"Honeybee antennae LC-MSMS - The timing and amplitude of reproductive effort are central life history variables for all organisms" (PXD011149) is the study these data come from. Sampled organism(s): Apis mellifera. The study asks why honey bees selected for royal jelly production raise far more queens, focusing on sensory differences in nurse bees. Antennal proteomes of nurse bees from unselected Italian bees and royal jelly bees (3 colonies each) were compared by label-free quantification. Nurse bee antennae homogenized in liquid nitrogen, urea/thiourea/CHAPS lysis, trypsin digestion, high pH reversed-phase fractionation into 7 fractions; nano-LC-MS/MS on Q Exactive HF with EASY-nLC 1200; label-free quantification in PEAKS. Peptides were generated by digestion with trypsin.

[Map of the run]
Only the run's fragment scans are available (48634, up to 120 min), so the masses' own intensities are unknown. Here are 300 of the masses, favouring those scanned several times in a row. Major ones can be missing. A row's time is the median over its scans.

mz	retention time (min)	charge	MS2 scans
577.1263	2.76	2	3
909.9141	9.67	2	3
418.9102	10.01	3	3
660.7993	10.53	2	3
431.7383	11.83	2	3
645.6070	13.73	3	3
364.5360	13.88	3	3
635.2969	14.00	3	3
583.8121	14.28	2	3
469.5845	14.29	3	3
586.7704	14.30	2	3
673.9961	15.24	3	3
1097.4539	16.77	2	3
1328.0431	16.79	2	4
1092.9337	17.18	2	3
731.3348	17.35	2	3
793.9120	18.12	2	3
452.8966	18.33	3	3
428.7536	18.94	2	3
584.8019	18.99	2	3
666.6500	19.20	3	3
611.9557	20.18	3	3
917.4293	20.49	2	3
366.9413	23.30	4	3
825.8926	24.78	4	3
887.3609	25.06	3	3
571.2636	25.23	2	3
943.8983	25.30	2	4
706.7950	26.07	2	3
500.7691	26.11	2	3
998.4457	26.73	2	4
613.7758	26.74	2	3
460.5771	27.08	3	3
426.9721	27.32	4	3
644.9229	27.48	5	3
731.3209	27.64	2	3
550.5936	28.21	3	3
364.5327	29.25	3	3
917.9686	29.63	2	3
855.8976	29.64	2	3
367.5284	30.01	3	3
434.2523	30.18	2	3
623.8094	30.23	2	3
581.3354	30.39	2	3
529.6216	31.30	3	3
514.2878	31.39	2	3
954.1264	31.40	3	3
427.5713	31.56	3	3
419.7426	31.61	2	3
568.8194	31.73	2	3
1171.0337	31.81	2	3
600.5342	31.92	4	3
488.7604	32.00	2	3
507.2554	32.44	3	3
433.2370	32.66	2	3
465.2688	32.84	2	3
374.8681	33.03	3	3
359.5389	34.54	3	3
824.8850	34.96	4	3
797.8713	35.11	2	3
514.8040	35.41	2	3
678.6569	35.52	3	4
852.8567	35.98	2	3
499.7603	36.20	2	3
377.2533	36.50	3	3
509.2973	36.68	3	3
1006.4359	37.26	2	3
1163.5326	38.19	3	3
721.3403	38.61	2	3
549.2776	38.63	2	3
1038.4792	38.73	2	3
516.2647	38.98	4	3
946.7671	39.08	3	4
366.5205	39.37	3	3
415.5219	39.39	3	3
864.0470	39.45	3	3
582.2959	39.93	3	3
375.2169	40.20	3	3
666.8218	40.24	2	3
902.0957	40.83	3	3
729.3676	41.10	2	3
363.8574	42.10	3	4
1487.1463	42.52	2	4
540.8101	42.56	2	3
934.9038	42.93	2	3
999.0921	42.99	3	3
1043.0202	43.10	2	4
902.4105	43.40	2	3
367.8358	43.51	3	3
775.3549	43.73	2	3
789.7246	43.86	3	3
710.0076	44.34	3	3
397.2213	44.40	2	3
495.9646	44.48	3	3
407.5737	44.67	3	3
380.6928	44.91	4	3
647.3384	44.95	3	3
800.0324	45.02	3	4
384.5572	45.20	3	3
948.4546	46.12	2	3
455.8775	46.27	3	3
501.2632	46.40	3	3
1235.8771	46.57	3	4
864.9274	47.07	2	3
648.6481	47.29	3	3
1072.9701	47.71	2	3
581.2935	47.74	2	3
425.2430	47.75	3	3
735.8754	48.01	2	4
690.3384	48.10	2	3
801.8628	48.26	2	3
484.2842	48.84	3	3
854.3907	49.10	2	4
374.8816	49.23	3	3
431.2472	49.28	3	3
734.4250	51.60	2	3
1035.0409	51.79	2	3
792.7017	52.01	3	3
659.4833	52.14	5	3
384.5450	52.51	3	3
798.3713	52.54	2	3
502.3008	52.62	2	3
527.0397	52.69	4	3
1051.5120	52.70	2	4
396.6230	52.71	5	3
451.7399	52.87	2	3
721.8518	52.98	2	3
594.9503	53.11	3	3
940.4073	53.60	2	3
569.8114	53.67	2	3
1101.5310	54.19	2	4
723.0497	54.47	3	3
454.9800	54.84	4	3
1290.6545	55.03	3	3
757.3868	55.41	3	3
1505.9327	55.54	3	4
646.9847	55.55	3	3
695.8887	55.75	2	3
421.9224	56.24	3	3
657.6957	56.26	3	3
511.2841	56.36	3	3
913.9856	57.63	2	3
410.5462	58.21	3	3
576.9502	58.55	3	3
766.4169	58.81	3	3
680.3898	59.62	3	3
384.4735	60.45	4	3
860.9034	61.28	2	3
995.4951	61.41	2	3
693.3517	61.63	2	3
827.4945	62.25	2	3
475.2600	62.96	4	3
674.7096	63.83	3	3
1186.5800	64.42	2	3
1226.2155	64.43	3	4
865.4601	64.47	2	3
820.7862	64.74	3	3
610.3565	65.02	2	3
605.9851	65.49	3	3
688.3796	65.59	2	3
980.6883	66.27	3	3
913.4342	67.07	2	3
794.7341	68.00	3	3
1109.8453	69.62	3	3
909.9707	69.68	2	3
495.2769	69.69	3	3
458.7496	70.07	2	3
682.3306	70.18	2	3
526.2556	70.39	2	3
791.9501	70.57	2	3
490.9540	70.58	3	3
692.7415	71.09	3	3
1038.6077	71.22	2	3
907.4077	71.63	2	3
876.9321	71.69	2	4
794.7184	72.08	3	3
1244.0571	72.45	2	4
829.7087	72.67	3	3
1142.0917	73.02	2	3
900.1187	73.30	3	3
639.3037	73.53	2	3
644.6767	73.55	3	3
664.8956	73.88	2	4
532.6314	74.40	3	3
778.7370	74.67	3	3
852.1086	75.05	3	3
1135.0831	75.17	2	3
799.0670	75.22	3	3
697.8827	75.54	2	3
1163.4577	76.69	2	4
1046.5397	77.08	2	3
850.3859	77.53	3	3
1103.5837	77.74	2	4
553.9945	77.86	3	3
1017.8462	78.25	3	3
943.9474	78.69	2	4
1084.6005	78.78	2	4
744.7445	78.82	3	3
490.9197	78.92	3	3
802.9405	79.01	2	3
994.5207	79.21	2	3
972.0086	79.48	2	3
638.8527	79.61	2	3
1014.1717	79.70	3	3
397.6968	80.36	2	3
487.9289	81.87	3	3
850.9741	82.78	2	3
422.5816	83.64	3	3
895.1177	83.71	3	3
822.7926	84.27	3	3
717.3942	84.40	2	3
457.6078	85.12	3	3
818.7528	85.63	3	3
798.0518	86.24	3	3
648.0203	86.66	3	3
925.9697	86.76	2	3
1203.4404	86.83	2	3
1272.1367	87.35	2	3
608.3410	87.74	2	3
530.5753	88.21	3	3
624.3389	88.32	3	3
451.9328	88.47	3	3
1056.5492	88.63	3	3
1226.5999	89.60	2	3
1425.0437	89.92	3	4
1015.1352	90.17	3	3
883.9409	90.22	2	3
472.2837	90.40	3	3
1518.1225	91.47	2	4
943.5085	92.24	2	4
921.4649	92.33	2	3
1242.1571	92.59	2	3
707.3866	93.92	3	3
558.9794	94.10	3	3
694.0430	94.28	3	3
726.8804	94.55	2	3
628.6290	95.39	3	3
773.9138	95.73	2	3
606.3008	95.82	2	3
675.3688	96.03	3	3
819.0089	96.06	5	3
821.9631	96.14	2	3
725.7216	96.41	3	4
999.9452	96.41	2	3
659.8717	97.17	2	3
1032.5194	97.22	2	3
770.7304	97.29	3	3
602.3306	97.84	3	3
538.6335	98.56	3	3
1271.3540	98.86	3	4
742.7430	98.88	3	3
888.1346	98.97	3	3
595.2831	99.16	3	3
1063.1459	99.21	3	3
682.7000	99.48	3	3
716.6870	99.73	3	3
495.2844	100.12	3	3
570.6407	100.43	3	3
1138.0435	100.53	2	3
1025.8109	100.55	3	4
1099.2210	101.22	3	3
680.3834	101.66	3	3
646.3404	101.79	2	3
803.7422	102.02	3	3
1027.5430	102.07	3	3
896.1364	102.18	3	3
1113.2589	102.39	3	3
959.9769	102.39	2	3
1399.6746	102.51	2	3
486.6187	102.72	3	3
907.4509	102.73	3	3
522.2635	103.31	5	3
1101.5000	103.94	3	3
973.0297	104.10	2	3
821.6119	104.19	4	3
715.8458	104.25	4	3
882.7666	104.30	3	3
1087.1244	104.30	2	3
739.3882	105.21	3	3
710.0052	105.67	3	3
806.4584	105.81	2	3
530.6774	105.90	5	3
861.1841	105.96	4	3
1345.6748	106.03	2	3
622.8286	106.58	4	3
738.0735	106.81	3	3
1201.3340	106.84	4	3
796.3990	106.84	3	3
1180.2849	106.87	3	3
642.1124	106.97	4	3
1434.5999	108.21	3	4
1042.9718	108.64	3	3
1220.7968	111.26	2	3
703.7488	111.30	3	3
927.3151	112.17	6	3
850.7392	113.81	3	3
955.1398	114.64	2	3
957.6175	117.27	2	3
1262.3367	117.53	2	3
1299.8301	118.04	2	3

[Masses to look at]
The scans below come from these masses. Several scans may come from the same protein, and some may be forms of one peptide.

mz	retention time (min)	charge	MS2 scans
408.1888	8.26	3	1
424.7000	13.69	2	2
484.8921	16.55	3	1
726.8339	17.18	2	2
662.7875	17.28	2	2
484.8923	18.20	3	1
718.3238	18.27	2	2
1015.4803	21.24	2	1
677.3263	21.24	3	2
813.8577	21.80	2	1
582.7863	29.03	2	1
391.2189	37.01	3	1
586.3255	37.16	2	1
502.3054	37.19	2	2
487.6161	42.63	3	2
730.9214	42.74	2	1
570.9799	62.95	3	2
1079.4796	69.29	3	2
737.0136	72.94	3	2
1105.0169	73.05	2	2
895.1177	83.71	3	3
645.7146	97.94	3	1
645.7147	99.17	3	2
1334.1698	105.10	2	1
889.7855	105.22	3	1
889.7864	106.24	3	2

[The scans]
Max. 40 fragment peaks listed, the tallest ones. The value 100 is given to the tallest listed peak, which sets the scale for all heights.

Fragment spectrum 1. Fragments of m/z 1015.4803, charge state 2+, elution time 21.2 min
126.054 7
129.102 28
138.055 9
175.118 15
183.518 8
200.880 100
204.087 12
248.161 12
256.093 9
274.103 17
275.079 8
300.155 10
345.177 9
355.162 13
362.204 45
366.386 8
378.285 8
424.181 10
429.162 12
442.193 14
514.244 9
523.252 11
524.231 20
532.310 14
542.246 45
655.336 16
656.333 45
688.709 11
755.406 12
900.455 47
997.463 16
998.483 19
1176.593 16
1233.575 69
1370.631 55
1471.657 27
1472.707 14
Ranking:
  DGTVSVTHGGIEC[+57.0215]GQGINTK [probable, 90%]
Ions assigned: 248.161 -> y2; 362.204 -> y3; 532.310 -> y5; 1233.575 -> y12; 274.103 -> b3; 129.102 -> y1-H2O; 345.177 -> y3-NH3; 256.093 -> b3-H2O; 355.162 -> b4-H2O; 442.193 -> b5-H2O; 300.155 -> int GIE

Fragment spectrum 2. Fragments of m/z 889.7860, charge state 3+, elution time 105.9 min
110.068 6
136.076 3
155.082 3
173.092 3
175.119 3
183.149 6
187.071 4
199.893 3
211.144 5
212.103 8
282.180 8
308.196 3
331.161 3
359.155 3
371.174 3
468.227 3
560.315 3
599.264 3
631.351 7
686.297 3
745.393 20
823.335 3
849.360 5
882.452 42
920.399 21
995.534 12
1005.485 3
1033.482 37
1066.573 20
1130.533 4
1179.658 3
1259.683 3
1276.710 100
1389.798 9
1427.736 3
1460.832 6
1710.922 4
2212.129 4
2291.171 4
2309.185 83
Ranking:
  ATGEPPLC[+57.0215]MSYAIPIAIHNALNSAR [confident, 99%]
Ions assigned: 175.119 -> y1; 560.315 -> y5; 631.351 -> y6; 745.393 -> y7; 882.452 -> y8; 995.534 -> y9; 1066.573 -> y10; 1179.658 -> y11; 1276.710 -> y12; 1389.798 -> y13; 1460.832 -> y14; 1710.922 -> y16; 2212.129 -> y20; 2309.185 -> y21; 173.092 -> b2; 359.155 -> b4; 1259.683 -> y12-NH3; 2291.171 -> y21-H2O; 155.082 -> b2-H2O; 212.103 -> b3-H2O; 331.161 -> a4; 183.149 -> int PL-CO; 187.071 -> int GE; 211.144 -> int PL; 282.180 -> int AIP; 308.196 -> int PPL; 371.174 -> int PLC[+57.0215]; 468.227 -> int PPLC[+57.0215]; 599.264 -> int PPLC[+57.0215]M; 686.297 -> int PPLC[+57.0215]MS; 136.076 -> imm Y

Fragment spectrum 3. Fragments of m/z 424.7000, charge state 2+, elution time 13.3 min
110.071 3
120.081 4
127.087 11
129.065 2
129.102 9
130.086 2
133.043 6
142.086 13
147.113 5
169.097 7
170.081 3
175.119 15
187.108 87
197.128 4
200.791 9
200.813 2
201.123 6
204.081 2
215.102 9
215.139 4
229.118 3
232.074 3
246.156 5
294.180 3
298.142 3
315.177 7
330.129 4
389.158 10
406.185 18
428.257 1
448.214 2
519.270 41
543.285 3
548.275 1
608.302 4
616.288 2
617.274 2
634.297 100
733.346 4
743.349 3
Ranking:
  DVDLC[+57.0215]AR [confident, 99%]
Ions assigned: 175.119 -> y1; 246.156 -> y2; 406.185 -> y3; 519.270 -> y4; 634.297 -> y5; 215.102 -> b2; 330.129 -> b3; 389.158 -> y3-NH3; 616.288 -> y5-H2O; 617.274 -> y5-NH3; 187.108 -> a2; 201.123 -> int DL-CO; 204.081 -> int C[+57.0215]A-CO; 229.118 -> int DL; 232.074 -> int C[+57.0215]A; 133.043 -> imm C(cam)

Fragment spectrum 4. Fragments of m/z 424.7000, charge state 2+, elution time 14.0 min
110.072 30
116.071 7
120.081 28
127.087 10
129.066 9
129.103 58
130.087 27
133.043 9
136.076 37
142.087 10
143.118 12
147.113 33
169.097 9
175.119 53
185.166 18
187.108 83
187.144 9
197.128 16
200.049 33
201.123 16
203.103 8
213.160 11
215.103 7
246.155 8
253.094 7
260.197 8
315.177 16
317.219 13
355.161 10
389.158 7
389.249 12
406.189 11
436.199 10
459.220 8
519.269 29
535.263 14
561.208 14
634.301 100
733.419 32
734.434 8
Same precursor as scan 3. Recurring here: that scan's b2, y1, y2, y3, y4 and y5.
Ranking:
  DVDLC[+57.0215]AR [confident, 99%]
Ions assigned: 175.119 -> y1; 246.155 -> y2; 406.189 -> y3; 519.269 -> y4; 634.301 -> y5; 215.103 -> b2; 389.158 -> y3-NH3; 187.108 -> a2; 133.043 -> imm C(cam)

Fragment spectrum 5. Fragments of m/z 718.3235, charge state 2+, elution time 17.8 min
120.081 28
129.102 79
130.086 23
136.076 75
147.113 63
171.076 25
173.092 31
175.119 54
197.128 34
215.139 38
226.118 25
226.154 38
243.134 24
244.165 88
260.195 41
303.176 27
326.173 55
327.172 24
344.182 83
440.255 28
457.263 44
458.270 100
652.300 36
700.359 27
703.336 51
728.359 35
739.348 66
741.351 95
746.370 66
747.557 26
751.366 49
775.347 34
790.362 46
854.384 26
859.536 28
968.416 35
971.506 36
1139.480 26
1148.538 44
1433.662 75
Ranking:
  KN[-17.0265]AGNNDTWYNR [likely, 70%]
Ions assigned: 175.119 -> y1; 739.348 -> y5; 854.384 -> y6; 968.416 -> y7; 1139.480 -> y9; 226.118 -> b2; 136.076 -> imm Y

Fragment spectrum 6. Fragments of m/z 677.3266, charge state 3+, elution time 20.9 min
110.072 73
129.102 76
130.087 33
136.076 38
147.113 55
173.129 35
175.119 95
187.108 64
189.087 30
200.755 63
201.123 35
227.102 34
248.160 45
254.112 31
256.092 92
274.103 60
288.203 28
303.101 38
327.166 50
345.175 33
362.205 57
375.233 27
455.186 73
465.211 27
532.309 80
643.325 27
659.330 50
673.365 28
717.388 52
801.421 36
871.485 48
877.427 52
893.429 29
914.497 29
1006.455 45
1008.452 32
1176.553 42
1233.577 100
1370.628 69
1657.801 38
Same neutral mass as scan 1, at another charge and at about the same time. The peaks in common include that scan's b3, y2, y3, y5 and y12.
Ranking:
  DGTVSVTHGGIEC[+57.0215]GQGINTK [confident, 99%]
Ions assigned: 147.113 -> y1; 248.160 -> y2; 362.205 -> y3; 532.309 -> y5; 717.388 -> y7; 877.427 -> y8; 1006.455 -> y9; 1176.553 -> y11; 1233.577 -> y12; 1370.628 -> y13; 1657.801 -> y16; 274.103 -> b3; 129.102 -> y1-H2O; 130.087 -> y1-NH3; 345.175 -> y3-NH3; 256.092 -> b3-H2O; 173.129 -> int TV-CO; 187.108 -> int VS; 201.123 -> int TV; 110.072 -> imm H

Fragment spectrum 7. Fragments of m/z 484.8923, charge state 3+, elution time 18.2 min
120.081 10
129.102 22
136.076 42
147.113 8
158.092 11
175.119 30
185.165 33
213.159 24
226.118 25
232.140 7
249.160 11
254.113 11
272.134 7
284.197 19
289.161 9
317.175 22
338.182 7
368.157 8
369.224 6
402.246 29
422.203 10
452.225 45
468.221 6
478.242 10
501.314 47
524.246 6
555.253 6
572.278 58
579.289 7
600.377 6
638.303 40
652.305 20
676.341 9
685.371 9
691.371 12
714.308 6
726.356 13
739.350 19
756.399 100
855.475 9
Ranking:
  KNAGNNDTWYNR [probable, 90%]
Ions assigned: 175.119 -> y1; 289.161 -> y2; 452.225 -> y3; 638.303 -> y4; 739.350 -> y5; 714.308 -> b7; 158.092 -> y1-NH3; 272.134 -> y2-NH3; 226.118 -> b2-NH3; 468.221 -> b5-NH3; 136.076 -> imm Y

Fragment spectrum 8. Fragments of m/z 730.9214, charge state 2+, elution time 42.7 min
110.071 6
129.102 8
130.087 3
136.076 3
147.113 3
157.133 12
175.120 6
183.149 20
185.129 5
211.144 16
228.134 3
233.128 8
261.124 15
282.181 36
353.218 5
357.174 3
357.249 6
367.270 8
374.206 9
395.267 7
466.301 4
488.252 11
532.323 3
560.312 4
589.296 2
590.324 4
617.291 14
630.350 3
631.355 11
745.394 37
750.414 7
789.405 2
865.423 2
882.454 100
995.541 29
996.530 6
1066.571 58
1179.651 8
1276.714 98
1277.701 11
Against scan 2, the neutral mass is about 1206.51 Da lighter. The peaks in common include scan 2's y5, y6, y7, y8, y9, y10, y11 and y12.
Ranking:
  AIPIAIHNALNSAR [confident, 99%]
Ions assigned: 175.120 -> y1; 560.312 -> y5; 631.355 -> y6; 745.394 -> y7; 882.454 -> y8; 995.541 -> y9; 1066.571 -> y10; 1179.651 -> y11; 590.324 -> y11++; 1276.714 -> y12; 185.129 -> b2; 282.181 -> b3; 395.267 -> b4; 466.301 -> b5; 865.423 -> y8-NH3; 630.350 -> y12-NH3++; 157.133 -> a2; 367.270 -> a4; 183.149 -> int IP-CO; 211.144 -> int IP; 228.134 -> int LN; 532.323 -> int PIAIH; 110.071 -> imm H

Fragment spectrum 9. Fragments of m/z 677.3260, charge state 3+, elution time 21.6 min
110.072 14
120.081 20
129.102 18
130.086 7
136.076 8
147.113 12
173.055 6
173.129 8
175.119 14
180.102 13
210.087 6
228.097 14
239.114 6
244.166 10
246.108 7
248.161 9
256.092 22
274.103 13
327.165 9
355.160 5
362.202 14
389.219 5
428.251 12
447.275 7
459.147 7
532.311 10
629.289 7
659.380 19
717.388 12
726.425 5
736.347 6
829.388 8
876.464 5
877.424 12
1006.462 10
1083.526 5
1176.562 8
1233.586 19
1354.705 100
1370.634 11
The same precursor as scan 6. The peaks in common include scan 6's y3, y5, y7, y8, y9, y11, y12 and y13.
Ranking:
  DGTVSVTHGGIEC[+57.0215]GQGINTK [confident, 99%]
Ions assigned: 147.113 -> y1; 248.161 -> y2; 362.202 -> y3; 532.311 -> y5; 717.388 -> y7; 877.424 -> y8; 1006.462 -> y9; 1176.562 -> y11; 1233.586 -> y12; 1370.634 -> y13; 736.347 -> y14++; 829.388 -> y16++; 173.055 -> b2; 274.103 -> b3; 129.102 -> y1-H2O; 130.086 -> y1-NH3; 256.092 -> b3-H2O; 355.160 -> b4-H2O; 246.108 -> a3; 239.114 -> int TH; 110.072 -> imm H

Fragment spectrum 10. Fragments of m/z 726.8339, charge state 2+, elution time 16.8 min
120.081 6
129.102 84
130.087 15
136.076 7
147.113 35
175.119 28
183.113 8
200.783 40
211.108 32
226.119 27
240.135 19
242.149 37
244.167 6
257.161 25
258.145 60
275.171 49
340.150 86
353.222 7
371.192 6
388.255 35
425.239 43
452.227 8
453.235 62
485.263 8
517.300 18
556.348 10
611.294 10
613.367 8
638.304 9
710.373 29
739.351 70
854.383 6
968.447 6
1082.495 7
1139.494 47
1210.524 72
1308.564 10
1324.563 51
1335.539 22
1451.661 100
Same neutral mass as scan 7, in a different charge state. Shared peaks include that scan's y1, y3, y4 and y5.
Ranking:
  KNAGNNDTWYNR [confident, 99%]
Ions assigned: 175.119 -> y1; 452.227 -> y3; 638.304 -> y4; 739.351 -> y5; 854.383 -> y6; 1139.494 -> y9; 1210.524 -> y10; 1324.563 -> y11; 226.119 -> b2-NH3; 136.076 -> imm Y

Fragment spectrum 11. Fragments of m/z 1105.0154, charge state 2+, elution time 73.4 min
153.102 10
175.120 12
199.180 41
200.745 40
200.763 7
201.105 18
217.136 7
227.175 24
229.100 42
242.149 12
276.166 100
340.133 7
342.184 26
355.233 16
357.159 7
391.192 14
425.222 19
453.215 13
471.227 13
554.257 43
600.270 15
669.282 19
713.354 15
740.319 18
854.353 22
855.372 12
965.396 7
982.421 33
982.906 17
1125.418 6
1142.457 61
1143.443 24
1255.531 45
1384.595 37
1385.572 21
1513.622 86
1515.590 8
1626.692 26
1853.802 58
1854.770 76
Ranking:
  ILQPMIEELC[+57.0215]QNADYDTR [confident, 99%]
Ions assigned: 175.120 -> y1; 276.166 -> y2; 391.192 -> y3; 554.257 -> y4; 669.282 -> y5; 740.319 -> y6; 854.353 -> y7; 982.421 -> y8; 1142.457 -> y9; 1255.531 -> y10; 1384.595 -> y11; 1513.622 -> y12; 1626.692 -> y13; 1854.770 -> y15; 227.175 -> b2; 355.233 -> b3; 965.396 -> y8-NH3; 1125.418 -> y9-NH3; 199.180 -> a2; 201.105 -> int PM-CO; 229.100 -> int PM; 242.149 -> int LQ; 342.184 -> int PMI; 357.159 -> int QPM; 471.227 -> int PMIE; 600.270 -> int PMIEE; 713.354 -> int PMIEEL

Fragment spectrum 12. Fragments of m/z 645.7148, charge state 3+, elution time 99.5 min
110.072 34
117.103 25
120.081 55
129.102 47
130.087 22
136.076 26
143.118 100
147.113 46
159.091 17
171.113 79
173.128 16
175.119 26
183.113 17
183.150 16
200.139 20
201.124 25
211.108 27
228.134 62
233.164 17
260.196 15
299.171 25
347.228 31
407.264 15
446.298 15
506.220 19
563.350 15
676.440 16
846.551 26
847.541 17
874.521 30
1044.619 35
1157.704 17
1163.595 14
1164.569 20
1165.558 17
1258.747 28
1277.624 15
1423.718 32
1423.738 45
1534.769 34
Ranking:
  VAQVAAHTLGIDLSLVTVK [confident, 99%]
Ions assigned: 147.113 -> y1; 347.228 -> y3; 446.298 -> y4; 874.521 -> y8; 1044.619 -> y10; 1157.704 -> y11; 1258.747 -> y12; 171.113 -> b2; 299.171 -> b3; 129.102 -> y1-H2O; 130.087 -> y1-NH3; 143.118 -> a2; 110.072 -> imm H

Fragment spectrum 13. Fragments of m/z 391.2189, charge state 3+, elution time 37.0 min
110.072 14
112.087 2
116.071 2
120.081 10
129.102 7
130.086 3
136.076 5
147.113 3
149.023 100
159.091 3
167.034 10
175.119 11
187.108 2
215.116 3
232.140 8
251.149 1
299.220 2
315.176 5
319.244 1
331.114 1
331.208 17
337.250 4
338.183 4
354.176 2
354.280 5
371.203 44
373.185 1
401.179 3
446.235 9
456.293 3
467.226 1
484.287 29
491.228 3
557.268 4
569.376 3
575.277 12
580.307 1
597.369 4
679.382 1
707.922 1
Ranking:
  RVDLIEDVGR [confident, 99%]
Ions assigned: 175.119 -> y1; 232.140 -> y2; 331.208 -> y3; 446.235 -> y4; 575.277 -> y5; 371.203 -> b3; 484.287 -> b4; 597.369 -> b5; 215.116 -> y2-NH3; 557.268 -> y5-H2O; 120.081 -> b2-NH3++; 354.176 -> b3-NH3; 456.293 -> a4; 569.376 -> a5; 112.087 -> imm R-NH3

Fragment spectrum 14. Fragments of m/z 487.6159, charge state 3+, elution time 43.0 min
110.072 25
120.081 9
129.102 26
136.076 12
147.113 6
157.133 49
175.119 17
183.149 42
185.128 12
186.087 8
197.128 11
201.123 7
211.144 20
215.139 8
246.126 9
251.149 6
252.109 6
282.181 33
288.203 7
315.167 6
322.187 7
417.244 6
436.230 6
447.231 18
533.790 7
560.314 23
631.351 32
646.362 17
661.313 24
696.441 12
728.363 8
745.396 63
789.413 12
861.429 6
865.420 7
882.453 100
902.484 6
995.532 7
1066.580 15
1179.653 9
The same neutral mass as scan 8, at another charge and at about the same time. Shared peaks include that scan's y1, y5, y6, y7, y8, y9, y10 and y11.
Ranking:
  AIPIAIHNALNSAR [confident, 99%]
Ions assigned: 175.119 -> y1; 447.231 -> y4; 560.314 -> y5; 631.351 -> y6; 745.396 -> y7; 882.453 -> y8; 995.532 -> y9; 1066.580 -> y10; 533.790 -> y10++; 1179.653 -> y11; 185.128 -> b2; 282.181 -> b3; 728.363 -> y7-NH3; 865.420 -> y8-NH3; 157.133 -> a2; 183.149 -> int IP-CO; 186.087 -> int NA; 211.144 -> int IP; 251.149 -> int IH; 252.109 -> int HN; 315.167 -> int LNS; 322.187 -> int AIH; 436.230 -> int AIHN; 646.362 -> int PIAIHN; 110.072 -> imm H

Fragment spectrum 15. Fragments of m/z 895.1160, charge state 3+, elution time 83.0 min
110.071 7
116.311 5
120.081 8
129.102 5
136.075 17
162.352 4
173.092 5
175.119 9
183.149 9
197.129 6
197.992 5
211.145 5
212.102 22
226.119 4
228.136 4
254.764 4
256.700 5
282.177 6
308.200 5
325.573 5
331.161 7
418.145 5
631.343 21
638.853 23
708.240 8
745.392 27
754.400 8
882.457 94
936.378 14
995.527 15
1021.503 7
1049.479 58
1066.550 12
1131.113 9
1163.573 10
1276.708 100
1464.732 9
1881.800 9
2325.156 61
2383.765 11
Compared with scan 2, the neutral mass is about 15.99 Da heavier. The peaks in common include that scan's b2, y1, y6, y7, y8, y9 and y12. Moved by the same mass: that scan's y21 to 2325.156.
Ranking:
  ATGEPPLC[+57.0215]M[+15.9949]SYAIPIAIHNALNSAR [probable, 90%]
Ions assigned: 175.119 -> y1; 631.343 -> y6; 745.392 -> y7; 882.457 -> y8; 995.527 -> y9; 1276.708 -> y12; 638.853 -> y12++; 2325.156 -> y21; 173.092 -> b2; 212.102 -> b3-H2O; 183.149 -> int PL-CO; 211.145 -> int PL; 110.071 -> imm H; 136.075 -> imm Y

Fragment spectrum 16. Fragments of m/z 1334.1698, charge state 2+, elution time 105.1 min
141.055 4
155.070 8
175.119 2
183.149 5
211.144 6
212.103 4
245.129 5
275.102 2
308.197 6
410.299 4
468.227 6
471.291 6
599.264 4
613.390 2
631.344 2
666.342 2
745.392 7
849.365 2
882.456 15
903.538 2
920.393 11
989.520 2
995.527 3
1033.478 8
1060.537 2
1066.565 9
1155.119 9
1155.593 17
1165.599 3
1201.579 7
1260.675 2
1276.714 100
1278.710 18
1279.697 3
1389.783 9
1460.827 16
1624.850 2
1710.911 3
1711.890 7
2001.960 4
Same neutral mass as scan 2, at another charge. Recurring here: scan 2's y7, y8, y9, y10, y12, y13, y14 and y16.
Ranking:
  ATGEPPLC[+57.0215]MSYAIPIAIHNALNSAR [confident, 99%]
Ions assigned: 175.119 -> y1; 631.344 -> y6; 745.392 -> y7; 882.456 -> y8; 995.527 -> y9; 1066.565 -> y10; 1276.714 -> y12; 1389.783 -> y13; 1460.827 -> y14; 1710.911 -> y16; 1155.119 -> y21++; 666.342 -> b7; 212.103 -> b3-H2O; 183.149 -> int PL-CO; 211.144 -> int PL; 308.197 -> int PPL; 468.227 -> int PPLC[+57.0215]; 599.264 -> int PPLC[+57.0215]M

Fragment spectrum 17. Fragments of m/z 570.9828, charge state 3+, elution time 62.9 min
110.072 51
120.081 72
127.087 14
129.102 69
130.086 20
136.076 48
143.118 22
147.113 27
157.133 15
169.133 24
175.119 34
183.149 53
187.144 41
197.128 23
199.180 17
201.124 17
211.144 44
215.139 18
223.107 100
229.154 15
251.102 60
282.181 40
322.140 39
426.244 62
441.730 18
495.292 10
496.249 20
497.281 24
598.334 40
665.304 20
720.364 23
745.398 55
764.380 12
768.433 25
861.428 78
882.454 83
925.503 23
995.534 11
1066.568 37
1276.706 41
Relative to scan 8, the neutral mass is about 250.10 Da heavier. Recurring here: that scan's y1, y7, y8, y9, y10 and y12.
Ranking:
  SYAIPIAIHNALNSAR [confident, 99%]
Ions assigned: 175.119 -> y1; 745.398 -> y7; 882.454 -> y8; 441.730 -> y8++; 995.534 -> y9; 1066.568 -> y10; 1276.706 -> y12; 251.102 -> b2; 322.140 -> b3; 223.107 -> a2; 282.181 -> int AIP; 110.072 -> imm H; 136.076 -> imm Y

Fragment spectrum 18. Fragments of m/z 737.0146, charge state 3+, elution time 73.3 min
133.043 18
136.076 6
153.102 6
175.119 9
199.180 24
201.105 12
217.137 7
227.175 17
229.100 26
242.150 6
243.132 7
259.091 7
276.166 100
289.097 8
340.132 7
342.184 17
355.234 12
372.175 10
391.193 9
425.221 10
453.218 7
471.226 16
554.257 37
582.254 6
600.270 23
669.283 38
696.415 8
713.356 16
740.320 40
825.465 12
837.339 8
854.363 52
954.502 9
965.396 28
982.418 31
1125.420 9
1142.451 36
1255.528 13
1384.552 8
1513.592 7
The same neutral mass as scan 11, in a different charge state and at about the same time. Shared peaks include that scan's y3, y4, y5, y6, y7, y8, y9 and y10.
Ranking:
  ILQPMIEELC[+57.0215]QNADYDTR [confident, 99%]
Ions assigned: 175.119 -> y1; 276.166 -> y2; 391.193 -> y3; 554.257 -> y4; 669.283 -> y5; 740.320 -> y6; 854.363 -> y7; 982.418 -> y8; 1142.451 -> y9; 1255.528 -> y10; 227.175 -> b2; 355.234 -> b3; 696.415 -> b6; 954.502 -> b8; 837.339 -> y7-NH3; 965.396 -> y8-NH3; 1125.420 -> y9-NH3; 199.180 -> a2; 201.105 -> int PM-CO; 229.100 -> int PM; 242.150 -> int LQ; 243.132 -> int IE; 259.091 -> int EE; 289.097 -> int C[+57.0215]Q; 342.184 -> int PMI; 372.175 -> int IEE; 471.226 -> int PMIE; 600.270 -> int PMIEE; 713.356 -> int PMIEEL; 133.043 -> imm C(cam); 136.076 -> imm Y

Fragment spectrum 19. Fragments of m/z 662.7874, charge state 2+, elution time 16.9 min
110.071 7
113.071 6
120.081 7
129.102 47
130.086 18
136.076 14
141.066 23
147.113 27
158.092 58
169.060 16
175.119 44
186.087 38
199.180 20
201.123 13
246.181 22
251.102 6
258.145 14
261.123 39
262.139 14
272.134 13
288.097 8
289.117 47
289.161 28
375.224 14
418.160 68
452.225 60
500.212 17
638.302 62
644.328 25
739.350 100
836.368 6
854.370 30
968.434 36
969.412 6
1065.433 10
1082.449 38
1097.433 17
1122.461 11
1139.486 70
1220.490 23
Compared with scan 10, this peptide measures about 128.09 Da lighter. Shared peaks include that scan's y1, y3, y4, y5, y6 and y9. Moved by the same mass: that scan's y10 to 1082.449 (y8 here).
Ranking:
  NAGNNDTWYNR [confident, 99%]
Ions assigned: 175.119 -> y1; 289.161 -> y2; 452.225 -> y3; 638.302 -> y4; 739.350 -> y5; 854.370 -> y6; 968.434 -> y7; 1082.449 -> y8; 1139.486 -> y9; 186.087 -> b2; 272.134 -> y2-NH3; 836.368 -> y6-H2O; 1065.433 -> y8-NH3; 1122.461 -> y9-NH3; 169.060 -> b2-NH3; 158.092 -> a2; 136.076 -> imm Y

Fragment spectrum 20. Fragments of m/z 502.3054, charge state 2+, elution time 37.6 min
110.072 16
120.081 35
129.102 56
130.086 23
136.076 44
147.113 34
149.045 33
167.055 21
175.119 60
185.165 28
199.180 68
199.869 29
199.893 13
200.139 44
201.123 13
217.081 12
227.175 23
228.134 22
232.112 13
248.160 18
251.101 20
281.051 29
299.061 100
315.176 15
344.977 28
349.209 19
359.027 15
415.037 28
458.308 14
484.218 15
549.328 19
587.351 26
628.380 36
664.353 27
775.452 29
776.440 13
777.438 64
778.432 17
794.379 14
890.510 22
Ranking:
  ILLDSLTTK [confident, 99%]
Ions assigned: 147.113 -> y1; 248.160 -> y2; 349.209 -> y3; 549.328 -> y5; 664.353 -> y6; 777.438 -> y7; 890.510 -> y8; 227.175 -> b2; 129.102 -> y1-H2O; 130.086 -> y1-NH3; 199.180 -> a2

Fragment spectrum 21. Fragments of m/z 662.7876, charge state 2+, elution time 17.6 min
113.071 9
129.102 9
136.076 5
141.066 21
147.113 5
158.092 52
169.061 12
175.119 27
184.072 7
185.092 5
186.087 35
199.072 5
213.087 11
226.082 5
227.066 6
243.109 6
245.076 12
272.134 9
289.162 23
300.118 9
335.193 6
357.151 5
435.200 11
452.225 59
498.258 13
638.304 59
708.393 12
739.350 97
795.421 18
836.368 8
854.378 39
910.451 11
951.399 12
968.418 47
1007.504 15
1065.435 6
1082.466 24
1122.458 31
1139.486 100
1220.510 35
Same precursor as scan 19. The peaks in common include scan 19's y2, y3, y4, y5, y6, y7, y8 and y9.
Ranking:
  NAGNNDTWYNR [confident, 99%]
Ions assigned: 175.119 -> y1; 289.162 -> y2; 452.225 -> y3; 638.304 -> y4; 739.350 -> y5; 854.378 -> y6; 968.418 -> y7; 1082.466 -> y8; 1139.486 -> y9; 186.087 -> b2; 243.109 -> b3; 357.151 -> b4; 272.134 -> y2-NH3; 435.200 -> y3-NH3; 836.368 -> y6-H2O; 951.399 -> y7-NH3; 1065.435 -> y8-NH3; 1122.458 -> y9-NH3; 169.061 -> b2-NH3; 226.082 -> b3-NH3; 158.092 -> a2; 136.076 -> imm Y

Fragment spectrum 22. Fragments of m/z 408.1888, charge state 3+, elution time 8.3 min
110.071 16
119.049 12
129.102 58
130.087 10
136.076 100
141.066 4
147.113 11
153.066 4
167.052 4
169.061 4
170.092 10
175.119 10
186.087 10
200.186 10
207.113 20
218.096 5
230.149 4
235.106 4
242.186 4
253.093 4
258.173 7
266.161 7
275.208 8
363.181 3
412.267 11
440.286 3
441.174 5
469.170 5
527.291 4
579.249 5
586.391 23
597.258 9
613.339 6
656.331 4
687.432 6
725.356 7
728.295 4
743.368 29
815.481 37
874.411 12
Ranking:
  YANMSEDHKK [confident, 99%]
Ions assigned: 147.113 -> y1; 275.208 -> y2; 412.267 -> y3; 527.291 -> y4; 656.331 -> y5; 743.368 -> y6; 874.411 -> y7; 235.106 -> b2; 129.102 -> y1-H2O; 130.087 -> y1-NH3; 725.356 -> y6-H2O; 363.181 -> y6-H2O++; 207.113 -> a2; 186.087 -> int AN; 253.093 -> int DH; 266.161 -> int HK; 469.170 -> int SEDH; 110.071 -> imm H; 136.076 -> imm Y

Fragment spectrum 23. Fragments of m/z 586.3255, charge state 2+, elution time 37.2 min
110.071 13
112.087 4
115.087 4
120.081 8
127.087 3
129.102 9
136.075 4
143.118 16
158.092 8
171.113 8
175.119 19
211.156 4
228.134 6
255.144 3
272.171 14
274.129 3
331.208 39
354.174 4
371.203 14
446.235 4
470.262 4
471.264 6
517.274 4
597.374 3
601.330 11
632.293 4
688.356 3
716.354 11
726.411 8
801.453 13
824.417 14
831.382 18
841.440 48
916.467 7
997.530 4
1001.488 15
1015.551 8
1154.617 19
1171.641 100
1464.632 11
The same neutral mass as scan 13, in a different charge state and at about the same time. The peaks in common include that scan's b3, b5, y1, y3 and y4.
Ranking:
  RVDLIEDVGR [confident, 99%]
Ions assigned: 175.119 -> y1; 331.208 -> y3; 446.235 -> y4; 688.356 -> y6; 801.453 -> y7; 916.467 -> y8; 1015.551 -> y9; 371.203 -> b3; 597.374 -> b5; 726.411 -> b6; 841.440 -> b7; 997.530 -> b9; 158.092 -> y1-NH3; 354.174 -> b3-NH3; 824.417 -> b7-NH3; 1171.641 -> precursor; 112.087 -> imm R-NH3

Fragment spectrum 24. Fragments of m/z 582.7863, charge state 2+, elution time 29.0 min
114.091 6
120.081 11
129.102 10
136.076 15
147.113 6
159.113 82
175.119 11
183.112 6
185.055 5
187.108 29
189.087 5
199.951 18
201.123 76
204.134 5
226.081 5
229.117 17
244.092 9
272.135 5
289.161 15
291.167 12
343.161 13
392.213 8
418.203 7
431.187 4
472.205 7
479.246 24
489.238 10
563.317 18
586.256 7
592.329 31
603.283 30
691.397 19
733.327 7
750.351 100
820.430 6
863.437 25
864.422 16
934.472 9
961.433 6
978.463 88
Ranking:
  SVDIFNAENR [confident, 99%]
Ions assigned: 175.119 -> y1; 289.161 -> y2; 418.203 -> y3; 489.238 -> y4; 603.283 -> y5; 750.351 -> y6; 863.437 -> y7; 978.463 -> y8; 187.108 -> b2; 272.135 -> y2-NH3; 586.256 -> y5-NH3; 733.327 -> y6-NH3; 961.433 -> y8-NH3; 159.113 -> a2; 201.123 -> int DI-CO; 226.081 -> int EN-H2O; 229.117 -> int DI; 244.092 -> int EN; 120.081 -> imm F

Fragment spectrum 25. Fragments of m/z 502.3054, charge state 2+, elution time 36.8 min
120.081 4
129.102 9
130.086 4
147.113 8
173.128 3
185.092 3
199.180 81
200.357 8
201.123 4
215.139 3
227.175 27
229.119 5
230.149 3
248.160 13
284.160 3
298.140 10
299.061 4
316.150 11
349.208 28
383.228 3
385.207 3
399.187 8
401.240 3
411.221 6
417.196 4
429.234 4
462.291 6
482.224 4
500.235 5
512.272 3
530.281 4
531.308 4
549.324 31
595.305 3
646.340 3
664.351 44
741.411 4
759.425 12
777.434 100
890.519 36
The same precursor as scan 20. The peaks in common include that scan's b2, y1, y2, y3, y5, y6, y7 and y8.
Ranking:
  ILLDSLTTK [confident, 99%]
Ions assigned: 147.113 -> y1; 248.160 -> y2; 349.208 -> y3; 462.291 -> y4; 549.324 -> y5; 664.351 -> y6; 777.434 -> y7; 890.519 -> y8; 227.175 -> b2; 129.102 -> y1-H2O; 130.086 -> y1-NH3; 230.149 -> y2-H2O; 531.308 -> y5-H2O; 646.340 -> y6-H2O; 759.425 -> y7-H2O; 199.180 -> a2; 173.128 -> int SL-CO; 201.123 -> int SL; 215.139 -> int LT; 229.119 -> int LD; 298.140 -> int LDS-H2O; 316.150 -> int LDS; 417.196 -> int DSLT; 429.234 -> int LLDS

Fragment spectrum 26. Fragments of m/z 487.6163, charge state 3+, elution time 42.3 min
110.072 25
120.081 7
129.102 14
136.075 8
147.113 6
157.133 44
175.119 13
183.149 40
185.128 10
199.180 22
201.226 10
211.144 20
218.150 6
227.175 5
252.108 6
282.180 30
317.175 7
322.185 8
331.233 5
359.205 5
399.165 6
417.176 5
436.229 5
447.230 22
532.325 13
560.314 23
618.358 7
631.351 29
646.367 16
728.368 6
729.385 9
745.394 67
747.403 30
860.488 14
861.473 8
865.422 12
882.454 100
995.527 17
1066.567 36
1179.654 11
Same neutral mass as scan 8, in a different charge state and at about the same time. Shared peaks include scan 8's y1, y5, y6, y7, y8, y9, y10 and y11.
Ranking:
  AIPIAIHNALNSAR [confident, 99%]
Ions assigned: 175.119 -> y1; 447.230 -> y4; 560.314 -> y5; 631.351 -> y6; 745.394 -> y7; 882.454 -> y8; 995.527 -> y9; 1066.567 -> y10; 1179.654 -> y11; 185.128 -> b2; 282.180 -> b3; 728.368 -> y7-NH3; 865.422 -> y8-NH3; 157.133 -> a2; 183.149 -> int IP-CO; 211.144 -> int IP; 252.108 -> int HN; 322.185 -> int AIH; 436.229 -> int AIHN; 532.325 -> int PIAIH; 646.367 -> int PIAIHN; 110.072 -> imm H

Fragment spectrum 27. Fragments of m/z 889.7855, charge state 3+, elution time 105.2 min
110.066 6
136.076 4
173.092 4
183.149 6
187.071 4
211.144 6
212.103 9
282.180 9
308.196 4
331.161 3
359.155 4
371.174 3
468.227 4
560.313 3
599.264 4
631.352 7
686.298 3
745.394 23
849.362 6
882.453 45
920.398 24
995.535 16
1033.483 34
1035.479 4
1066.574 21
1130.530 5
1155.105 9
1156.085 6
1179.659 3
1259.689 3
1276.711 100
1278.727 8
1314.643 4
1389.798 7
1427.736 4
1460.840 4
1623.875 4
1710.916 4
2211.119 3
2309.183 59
The same precursor as scan 2. Recurring here: that scan's y9, y10, y11, y12, y13, y14, y16 and y21.
Ranking:
  ATGEPPLC[+57.0215]MSYAIPIAIHNALNSAR [confident, 99%]
Ions assigned: 560.313 -> y5; 631.352 -> y6; 745.394 -> y7; 882.453 -> y8; 995.535 -> y9; 1066.574 -> y10; 1179.659 -> y11; 1276.711 -> y12; 1389.798 -> y13; 1460.840 -> y14; 1710.916 -> y16; 2309.183 -> y21; 1155.105 -> y21++; 173.092 -> b2; 359.155 -> b4; 1259.689 -> y12-NH3; 212.103 -> b3-H2O; 331.161 -> a4; 183.149 -> int PL-CO; 187.071 -> int GE; 211.144 -> int PL; 282.180 -> int AIP; 308.196 -> int PPL; 371.174 -> int PLC[+57.0215]; 468.227 -> int PPLC[+57.0215]; 599.264 -> int PPLC[+57.0215]M; 686.298 -> int PPLC[+57.0215]MS; 136.076 -> imm Y

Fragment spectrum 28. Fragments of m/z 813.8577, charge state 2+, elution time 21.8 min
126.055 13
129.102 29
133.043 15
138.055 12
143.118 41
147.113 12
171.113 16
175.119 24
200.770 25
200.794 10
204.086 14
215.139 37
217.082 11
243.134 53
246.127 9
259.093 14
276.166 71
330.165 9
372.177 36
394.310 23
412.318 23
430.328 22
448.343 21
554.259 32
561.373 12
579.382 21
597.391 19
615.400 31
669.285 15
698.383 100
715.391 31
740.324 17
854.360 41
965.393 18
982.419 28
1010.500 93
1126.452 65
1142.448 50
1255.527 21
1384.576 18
Compared with scan 11, this peptide measures about 582.32 Da lighter. The peaks in common include that scan's y4, y5, y6, y7, y8, y9, y10 and y11.
Ranking:
  IEELC[+57.0215]QNADYDTR [confident, 99%]
Ions assigned: 175.119 -> y1; 276.166 -> y2; 554.259 -> y4; 669.285 -> y5; 740.324 -> y6; 854.360 -> y7; 982.419 -> y8; 1142.448 -> y9; 1255.527 -> y10; 1384.576 -> y11; 243.134 -> b2; 372.177 -> b3; 965.393 -> y8-NH3; 215.139 -> a2; 133.043 -> imm C(cam)

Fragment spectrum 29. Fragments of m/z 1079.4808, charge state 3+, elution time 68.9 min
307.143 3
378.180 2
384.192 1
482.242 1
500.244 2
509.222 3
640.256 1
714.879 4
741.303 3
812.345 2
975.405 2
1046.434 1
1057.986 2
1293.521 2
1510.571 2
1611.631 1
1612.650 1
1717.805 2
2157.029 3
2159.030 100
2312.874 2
Ranking:
  ASNNLTSPNNIVTGGSVTSESC[+57.0215]AYATMMAC[+57.0215]K [probable, 90%]
Ions assigned: 307.143 -> y2; 378.180 -> y3; 509.222 -> y4; 640.256 -> y5; 741.303 -> y6; 812.345 -> y7; 975.405 -> y8; 1046.434 -> y9; 1293.521 -> y11; 500.244 -> b5; 482.242 -> b5-H2O

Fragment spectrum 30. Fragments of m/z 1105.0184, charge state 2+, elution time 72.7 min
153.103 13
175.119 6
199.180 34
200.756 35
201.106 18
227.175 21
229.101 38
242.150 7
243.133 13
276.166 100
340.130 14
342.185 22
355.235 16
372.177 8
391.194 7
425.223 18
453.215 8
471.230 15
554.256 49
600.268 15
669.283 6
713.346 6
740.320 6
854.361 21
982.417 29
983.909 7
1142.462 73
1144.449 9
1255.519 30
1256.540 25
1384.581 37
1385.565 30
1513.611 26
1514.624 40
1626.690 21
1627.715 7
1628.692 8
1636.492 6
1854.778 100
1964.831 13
Same neutral mass as scan 18, at another charge. Shared peaks include that scan's y3, y4, y5, y6, y7, y8, y9 and y10.
Ranking:
  ILQPMIEELC[+57.0215]QNADYDTR [confident, 99%]
Ions assigned: 175.119 -> y1; 276.166 -> y2; 391.194 -> y3; 554.256 -> y4; 669.283 -> y5; 740.320 -> y6; 854.361 -> y7; 982.417 -> y8; 1142.462 -> y9; 1255.519 -> y10; 1384.581 -> y11; 1513.611 -> y12; 1626.690 -> y13; 1854.778 -> y15; 227.175 -> b2; 355.235 -> b3; 1964.831 -> y16-H2O; 199.180 -> a2; 201.106 -> int PM-CO; 229.101 -> int PM; 242.150 -> int LQ; 243.133 -> int IE; 342.185 -> int PMI; 372.177 -> int IEE; 471.230 -> int PMIE; 600.268 -> int PMIEE; 1514.624 -> y12 isotope

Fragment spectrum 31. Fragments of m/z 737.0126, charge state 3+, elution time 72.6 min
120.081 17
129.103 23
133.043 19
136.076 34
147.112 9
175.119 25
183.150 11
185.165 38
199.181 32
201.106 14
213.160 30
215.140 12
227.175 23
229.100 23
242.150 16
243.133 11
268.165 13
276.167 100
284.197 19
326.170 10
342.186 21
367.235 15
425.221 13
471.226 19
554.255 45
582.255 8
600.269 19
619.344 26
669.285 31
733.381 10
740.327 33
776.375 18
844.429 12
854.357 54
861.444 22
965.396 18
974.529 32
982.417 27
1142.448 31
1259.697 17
Same neutral mass as scan 11, in a different charge state. Shared peaks include that scan's y1, y2, y4, y5, y6, y7, y8 and y9.
Ranking:
  ILQPMIEELC[+57.0215]QNADYDTR [confident, 99%]
Ions assigned: 175.119 -> y1; 276.167 -> y2; 554.255 -> y4; 669.285 -> y5; 740.327 -> y6; 854.357 -> y7; 982.417 -> y8; 1142.448 -> y9; 227.175 -> b2; 965.396 -> y8-NH3; 199.181 -> a2; 201.106 -> int PM-CO; 215.140 -> int IE-CO; 229.100 -> int PM; 242.150 -> int LQ; 243.133 -> int IE; 342.186 -> int PMI; 471.226 -> int PMIE; 600.269 -> int PMIEE; 133.043 -> imm C(cam); 136.076 -> imm Y
Probably mixed in: LVATILQNPDLFK (2+, m/z 736.43): 147.112 -> y1; 213.160 -> b2; 284.197 -> b3; 619.344 -> y5; 861.444 -> y7; 974.529 -> y8; 1259.697 -> y11

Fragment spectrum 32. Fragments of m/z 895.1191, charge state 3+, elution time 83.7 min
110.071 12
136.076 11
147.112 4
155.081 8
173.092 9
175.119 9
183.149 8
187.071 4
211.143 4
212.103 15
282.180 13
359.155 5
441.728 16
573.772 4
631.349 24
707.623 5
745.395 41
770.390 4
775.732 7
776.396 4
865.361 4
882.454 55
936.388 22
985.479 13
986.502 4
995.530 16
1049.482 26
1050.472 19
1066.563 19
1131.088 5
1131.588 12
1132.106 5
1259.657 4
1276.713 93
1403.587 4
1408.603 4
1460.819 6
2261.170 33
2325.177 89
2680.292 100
Same precursor as scan 15. Recurring here: scan 15's b2, y1, y6, y7, y8, y9, y12 and y21.
Ranking:
  ATGEPPLC[+57.0215]M[+15.9949]SYAIPIAIHNALNSAR [probable, 90%]
Ions assigned: 175.119 -> y1; 631.349 -> y6; 745.395 -> y7; 882.454 -> y8; 441.728 -> y8++; 995.530 -> y9; 1066.563 -> y10; 1276.713 -> y12; 1460.819 -> y14; 2325.177 -> y21; 173.092 -> b2; 359.155 -> b4; 2261.170 -> y21-CH4SO; 155.081 -> b2-H2O; 212.103 -> b3-H2O; 183.149 -> int PL-CO; 187.071 -> int GE; 211.143 -> int PL; 282.180 -> int AIP; 110.071 -> imm H; 136.076 -> imm Y

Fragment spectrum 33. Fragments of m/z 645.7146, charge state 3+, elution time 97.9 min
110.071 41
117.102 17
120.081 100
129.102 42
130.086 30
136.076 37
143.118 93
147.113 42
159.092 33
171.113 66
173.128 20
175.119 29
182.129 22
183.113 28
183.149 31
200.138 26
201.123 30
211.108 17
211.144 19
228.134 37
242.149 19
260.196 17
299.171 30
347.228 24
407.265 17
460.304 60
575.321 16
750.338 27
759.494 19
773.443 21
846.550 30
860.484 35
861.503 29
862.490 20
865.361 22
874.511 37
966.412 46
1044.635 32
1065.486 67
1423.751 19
The same precursor as scan 12, but 2 min earlier. Recurring here: that scan's b2, b3, y1, y3, y8 and y10.
Ranking:
  VAQVAAHTLGIDLSLVTVK [probable, 90%]
Ions assigned: 147.113 -> y1; 347.228 -> y3; 759.494 -> y7; 874.511 -> y8; 1044.635 -> y10; 171.113 -> b2; 299.171 -> b3; 129.102 -> y1-H2O; 130.086 -> y1-NH3; 143.118 -> a2; 242.149 -> int VAA; 110.071 -> imm H

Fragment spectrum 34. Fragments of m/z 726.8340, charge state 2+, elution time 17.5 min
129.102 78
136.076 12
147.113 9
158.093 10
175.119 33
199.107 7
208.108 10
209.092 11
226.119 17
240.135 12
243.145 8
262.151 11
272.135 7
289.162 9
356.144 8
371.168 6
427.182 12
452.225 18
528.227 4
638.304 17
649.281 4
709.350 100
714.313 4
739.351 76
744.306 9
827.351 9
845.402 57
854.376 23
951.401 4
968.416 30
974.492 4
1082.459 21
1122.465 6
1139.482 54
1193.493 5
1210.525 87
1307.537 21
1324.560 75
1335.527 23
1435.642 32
Same precursor as scan 10. Recurring here: scan 10's y1, y3, y4, y5, y6, y9, y10 and y11.
Ranking:
  KNAGNNDTWYNR [confident, 99%]
Ions assigned: 175.119 -> y1; 289.162 -> y2; 452.225 -> y3; 638.304 -> y4; 739.351 -> y5; 854.376 -> y6; 968.416 -> y7; 1082.459 -> y8; 1139.482 -> y9; 1210.525 -> y10; 1324.560 -> y11; 243.145 -> b2; 714.313 -> b7; 158.093 -> y1-NH3; 272.135 -> y2-NH3; 951.401 -> y7-NH3; 1122.465 -> y9-NH3; 1193.493 -> y10-NH3; 1307.537 -> y11-NH3; 226.119 -> b2-NH3; 136.076 -> imm Y

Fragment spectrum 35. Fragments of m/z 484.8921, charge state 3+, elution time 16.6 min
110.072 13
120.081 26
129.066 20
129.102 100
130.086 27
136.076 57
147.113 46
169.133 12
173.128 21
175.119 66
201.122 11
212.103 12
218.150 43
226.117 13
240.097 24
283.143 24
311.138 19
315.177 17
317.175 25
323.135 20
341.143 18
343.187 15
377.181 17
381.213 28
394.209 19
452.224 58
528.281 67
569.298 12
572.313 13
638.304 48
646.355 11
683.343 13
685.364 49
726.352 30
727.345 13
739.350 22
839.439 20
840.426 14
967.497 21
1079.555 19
The same precursor as scan 7, but 2 min earlier. Shared peaks include that scan's y1, y3, y4 and y5.
Ranking:
  KNAGNNDTWYNR [probable, 90%]
Ions assigned: 175.119 -> y1; 452.224 -> y3; 638.304 -> y4; 739.350 -> y5; 311.138 -> y4-NH3++; 226.117 -> b2-NH3; 136.076 -> imm Y

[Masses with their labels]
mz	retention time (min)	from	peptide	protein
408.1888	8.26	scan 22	YANMSEDHKK	Indole-3-acetaldehyde oxidase (A0A7M7IGD2)
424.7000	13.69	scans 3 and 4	DVDLC[+57.0215]AR	Indole-3-acetaldehyde oxidase (A0A7M7IGD2)
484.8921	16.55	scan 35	KNAGNNDTWYNR	Indole-3-acetaldehyde oxidase (A0A7M7IGD2)
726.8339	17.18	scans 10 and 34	KNAGNNDTWYNR	Indole-3-acetaldehyde oxidase (A0A7M7IGD2)
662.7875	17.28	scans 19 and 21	NAGNNDTWYNR	Indole-3-acetaldehyde oxidase (A0A7M7IGD2)
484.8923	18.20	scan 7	KNAGNNDTWYNR	Indole-3-acetaldehyde oxidase (A0A7M7IGD2)
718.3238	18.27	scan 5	KN[-17.0265]AGNNDTWYNR (uncertain)	Indole-3-acetaldehyde oxidase (A0A7M7IGD2), if the peptide is right
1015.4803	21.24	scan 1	DGTVSVTHGGIEC[+57.0215]GQGINTK	Indole-3-acetaldehyde oxidase (A0A7M7IGD2)
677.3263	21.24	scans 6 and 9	DGTVSVTHGGIEC[+57.0215]GQGINTK	Indole-3-acetaldehyde oxidase (A0A7M7IGD2)
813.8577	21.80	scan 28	IEELC[+57.0215]QNADYDTR	Indole-3-acetaldehyde oxidase (A0A7M7IGD2)
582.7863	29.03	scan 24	SVDIFNAENR	Indole-3-acetaldehyde oxidase (A0A7M7IGD2)
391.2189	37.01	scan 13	RVDLIEDVGR	Indole-3-acetaldehyde oxidase (A0A7M7IGD2)
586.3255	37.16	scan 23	RVDLIEDVGR	Indole-3-acetaldehyde oxidase (A0A7M7IGD2)
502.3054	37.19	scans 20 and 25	ILLDSLTTK	Indole-3-acetaldehyde oxidase (A0A7M7IGD2)
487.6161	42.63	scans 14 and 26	AIPIAIHNALNSAR	Indole-3-acetaldehyde oxidase (A0A7M7IGD2)
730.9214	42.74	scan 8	AIPIAIHNALNSAR	Indole-3-acetaldehyde oxidase (A0A7M7IGD2)
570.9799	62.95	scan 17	SYAIPIAIHNALNSAR	Indole-3-acetaldehyde oxidase (A0A7M7IGD2)
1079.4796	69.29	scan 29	ASNNLTSPNNIVTGGSVTSESC[+57.0215]AYATMMAC[+57.0215]K	Indole-3-acetaldehyde oxidase (A0A7M7IGD2)
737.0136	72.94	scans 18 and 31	ILQPMIEELC[+57.0215]QNADYDTR	Indole-3-acetaldehyde oxidase (A0A7M7IGD2)
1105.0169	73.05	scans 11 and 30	ILQPMIEELC[+57.0215]QNADYDTR	Indole-3-acetaldehyde oxidase (A0A7M7IGD2)
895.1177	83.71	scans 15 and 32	ATGEPPLC[+57.0215]M[+15.9949]SYAIPIAIHNALNSAR	Indole-3-acetaldehyde oxidase (A0A7M7IGD2)
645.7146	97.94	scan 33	VAQVAAHTLGIDLSLVTVK	Indole-3-acetaldehyde oxidase (A0A7M7IGD2)
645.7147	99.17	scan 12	VAQVAAHTLGIDLSLVTVK	Indole-3-acetaldehyde oxidase (A0A7M7IGD2)
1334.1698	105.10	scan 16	ATGEPPLC[+57.0215]MSYAIPIAIHNALNSAR	Indole-3-acetaldehyde oxidase (A0A7M7IGD2)
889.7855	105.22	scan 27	ATGEPPLC[+57.0215]MSYAIPIAIHNALNSAR	Indole-3-acetaldehyde oxidase (A0A7M7IGD2)
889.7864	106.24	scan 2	ATGEPPLC[+57.0215]MSYAIPIAIHNALNSAR	Indole-3-acetaldehyde oxidase (A0A7M7IGD2)

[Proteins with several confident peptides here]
- Scans 1, 2, 3, 4, 6, 7, 8, 9, 10, 11, 12, 13, 14, 15, 16, 17, 18, 19, 20, 21, 22, 23, 24, 25, 26, 27, 28, 29, 30, 31, 32, 33, 34 and 35: 15 peptides of Indole-3-acetaldehyde oxidase (LOC724933, A0A7M7IGD2). These scans cover residues 919-946, 949-958, 989-1058, 1087-1093, 1128-1137, 1212-1248 and 1257-1265 of its 1270 residues. Scan 5 may belong here too.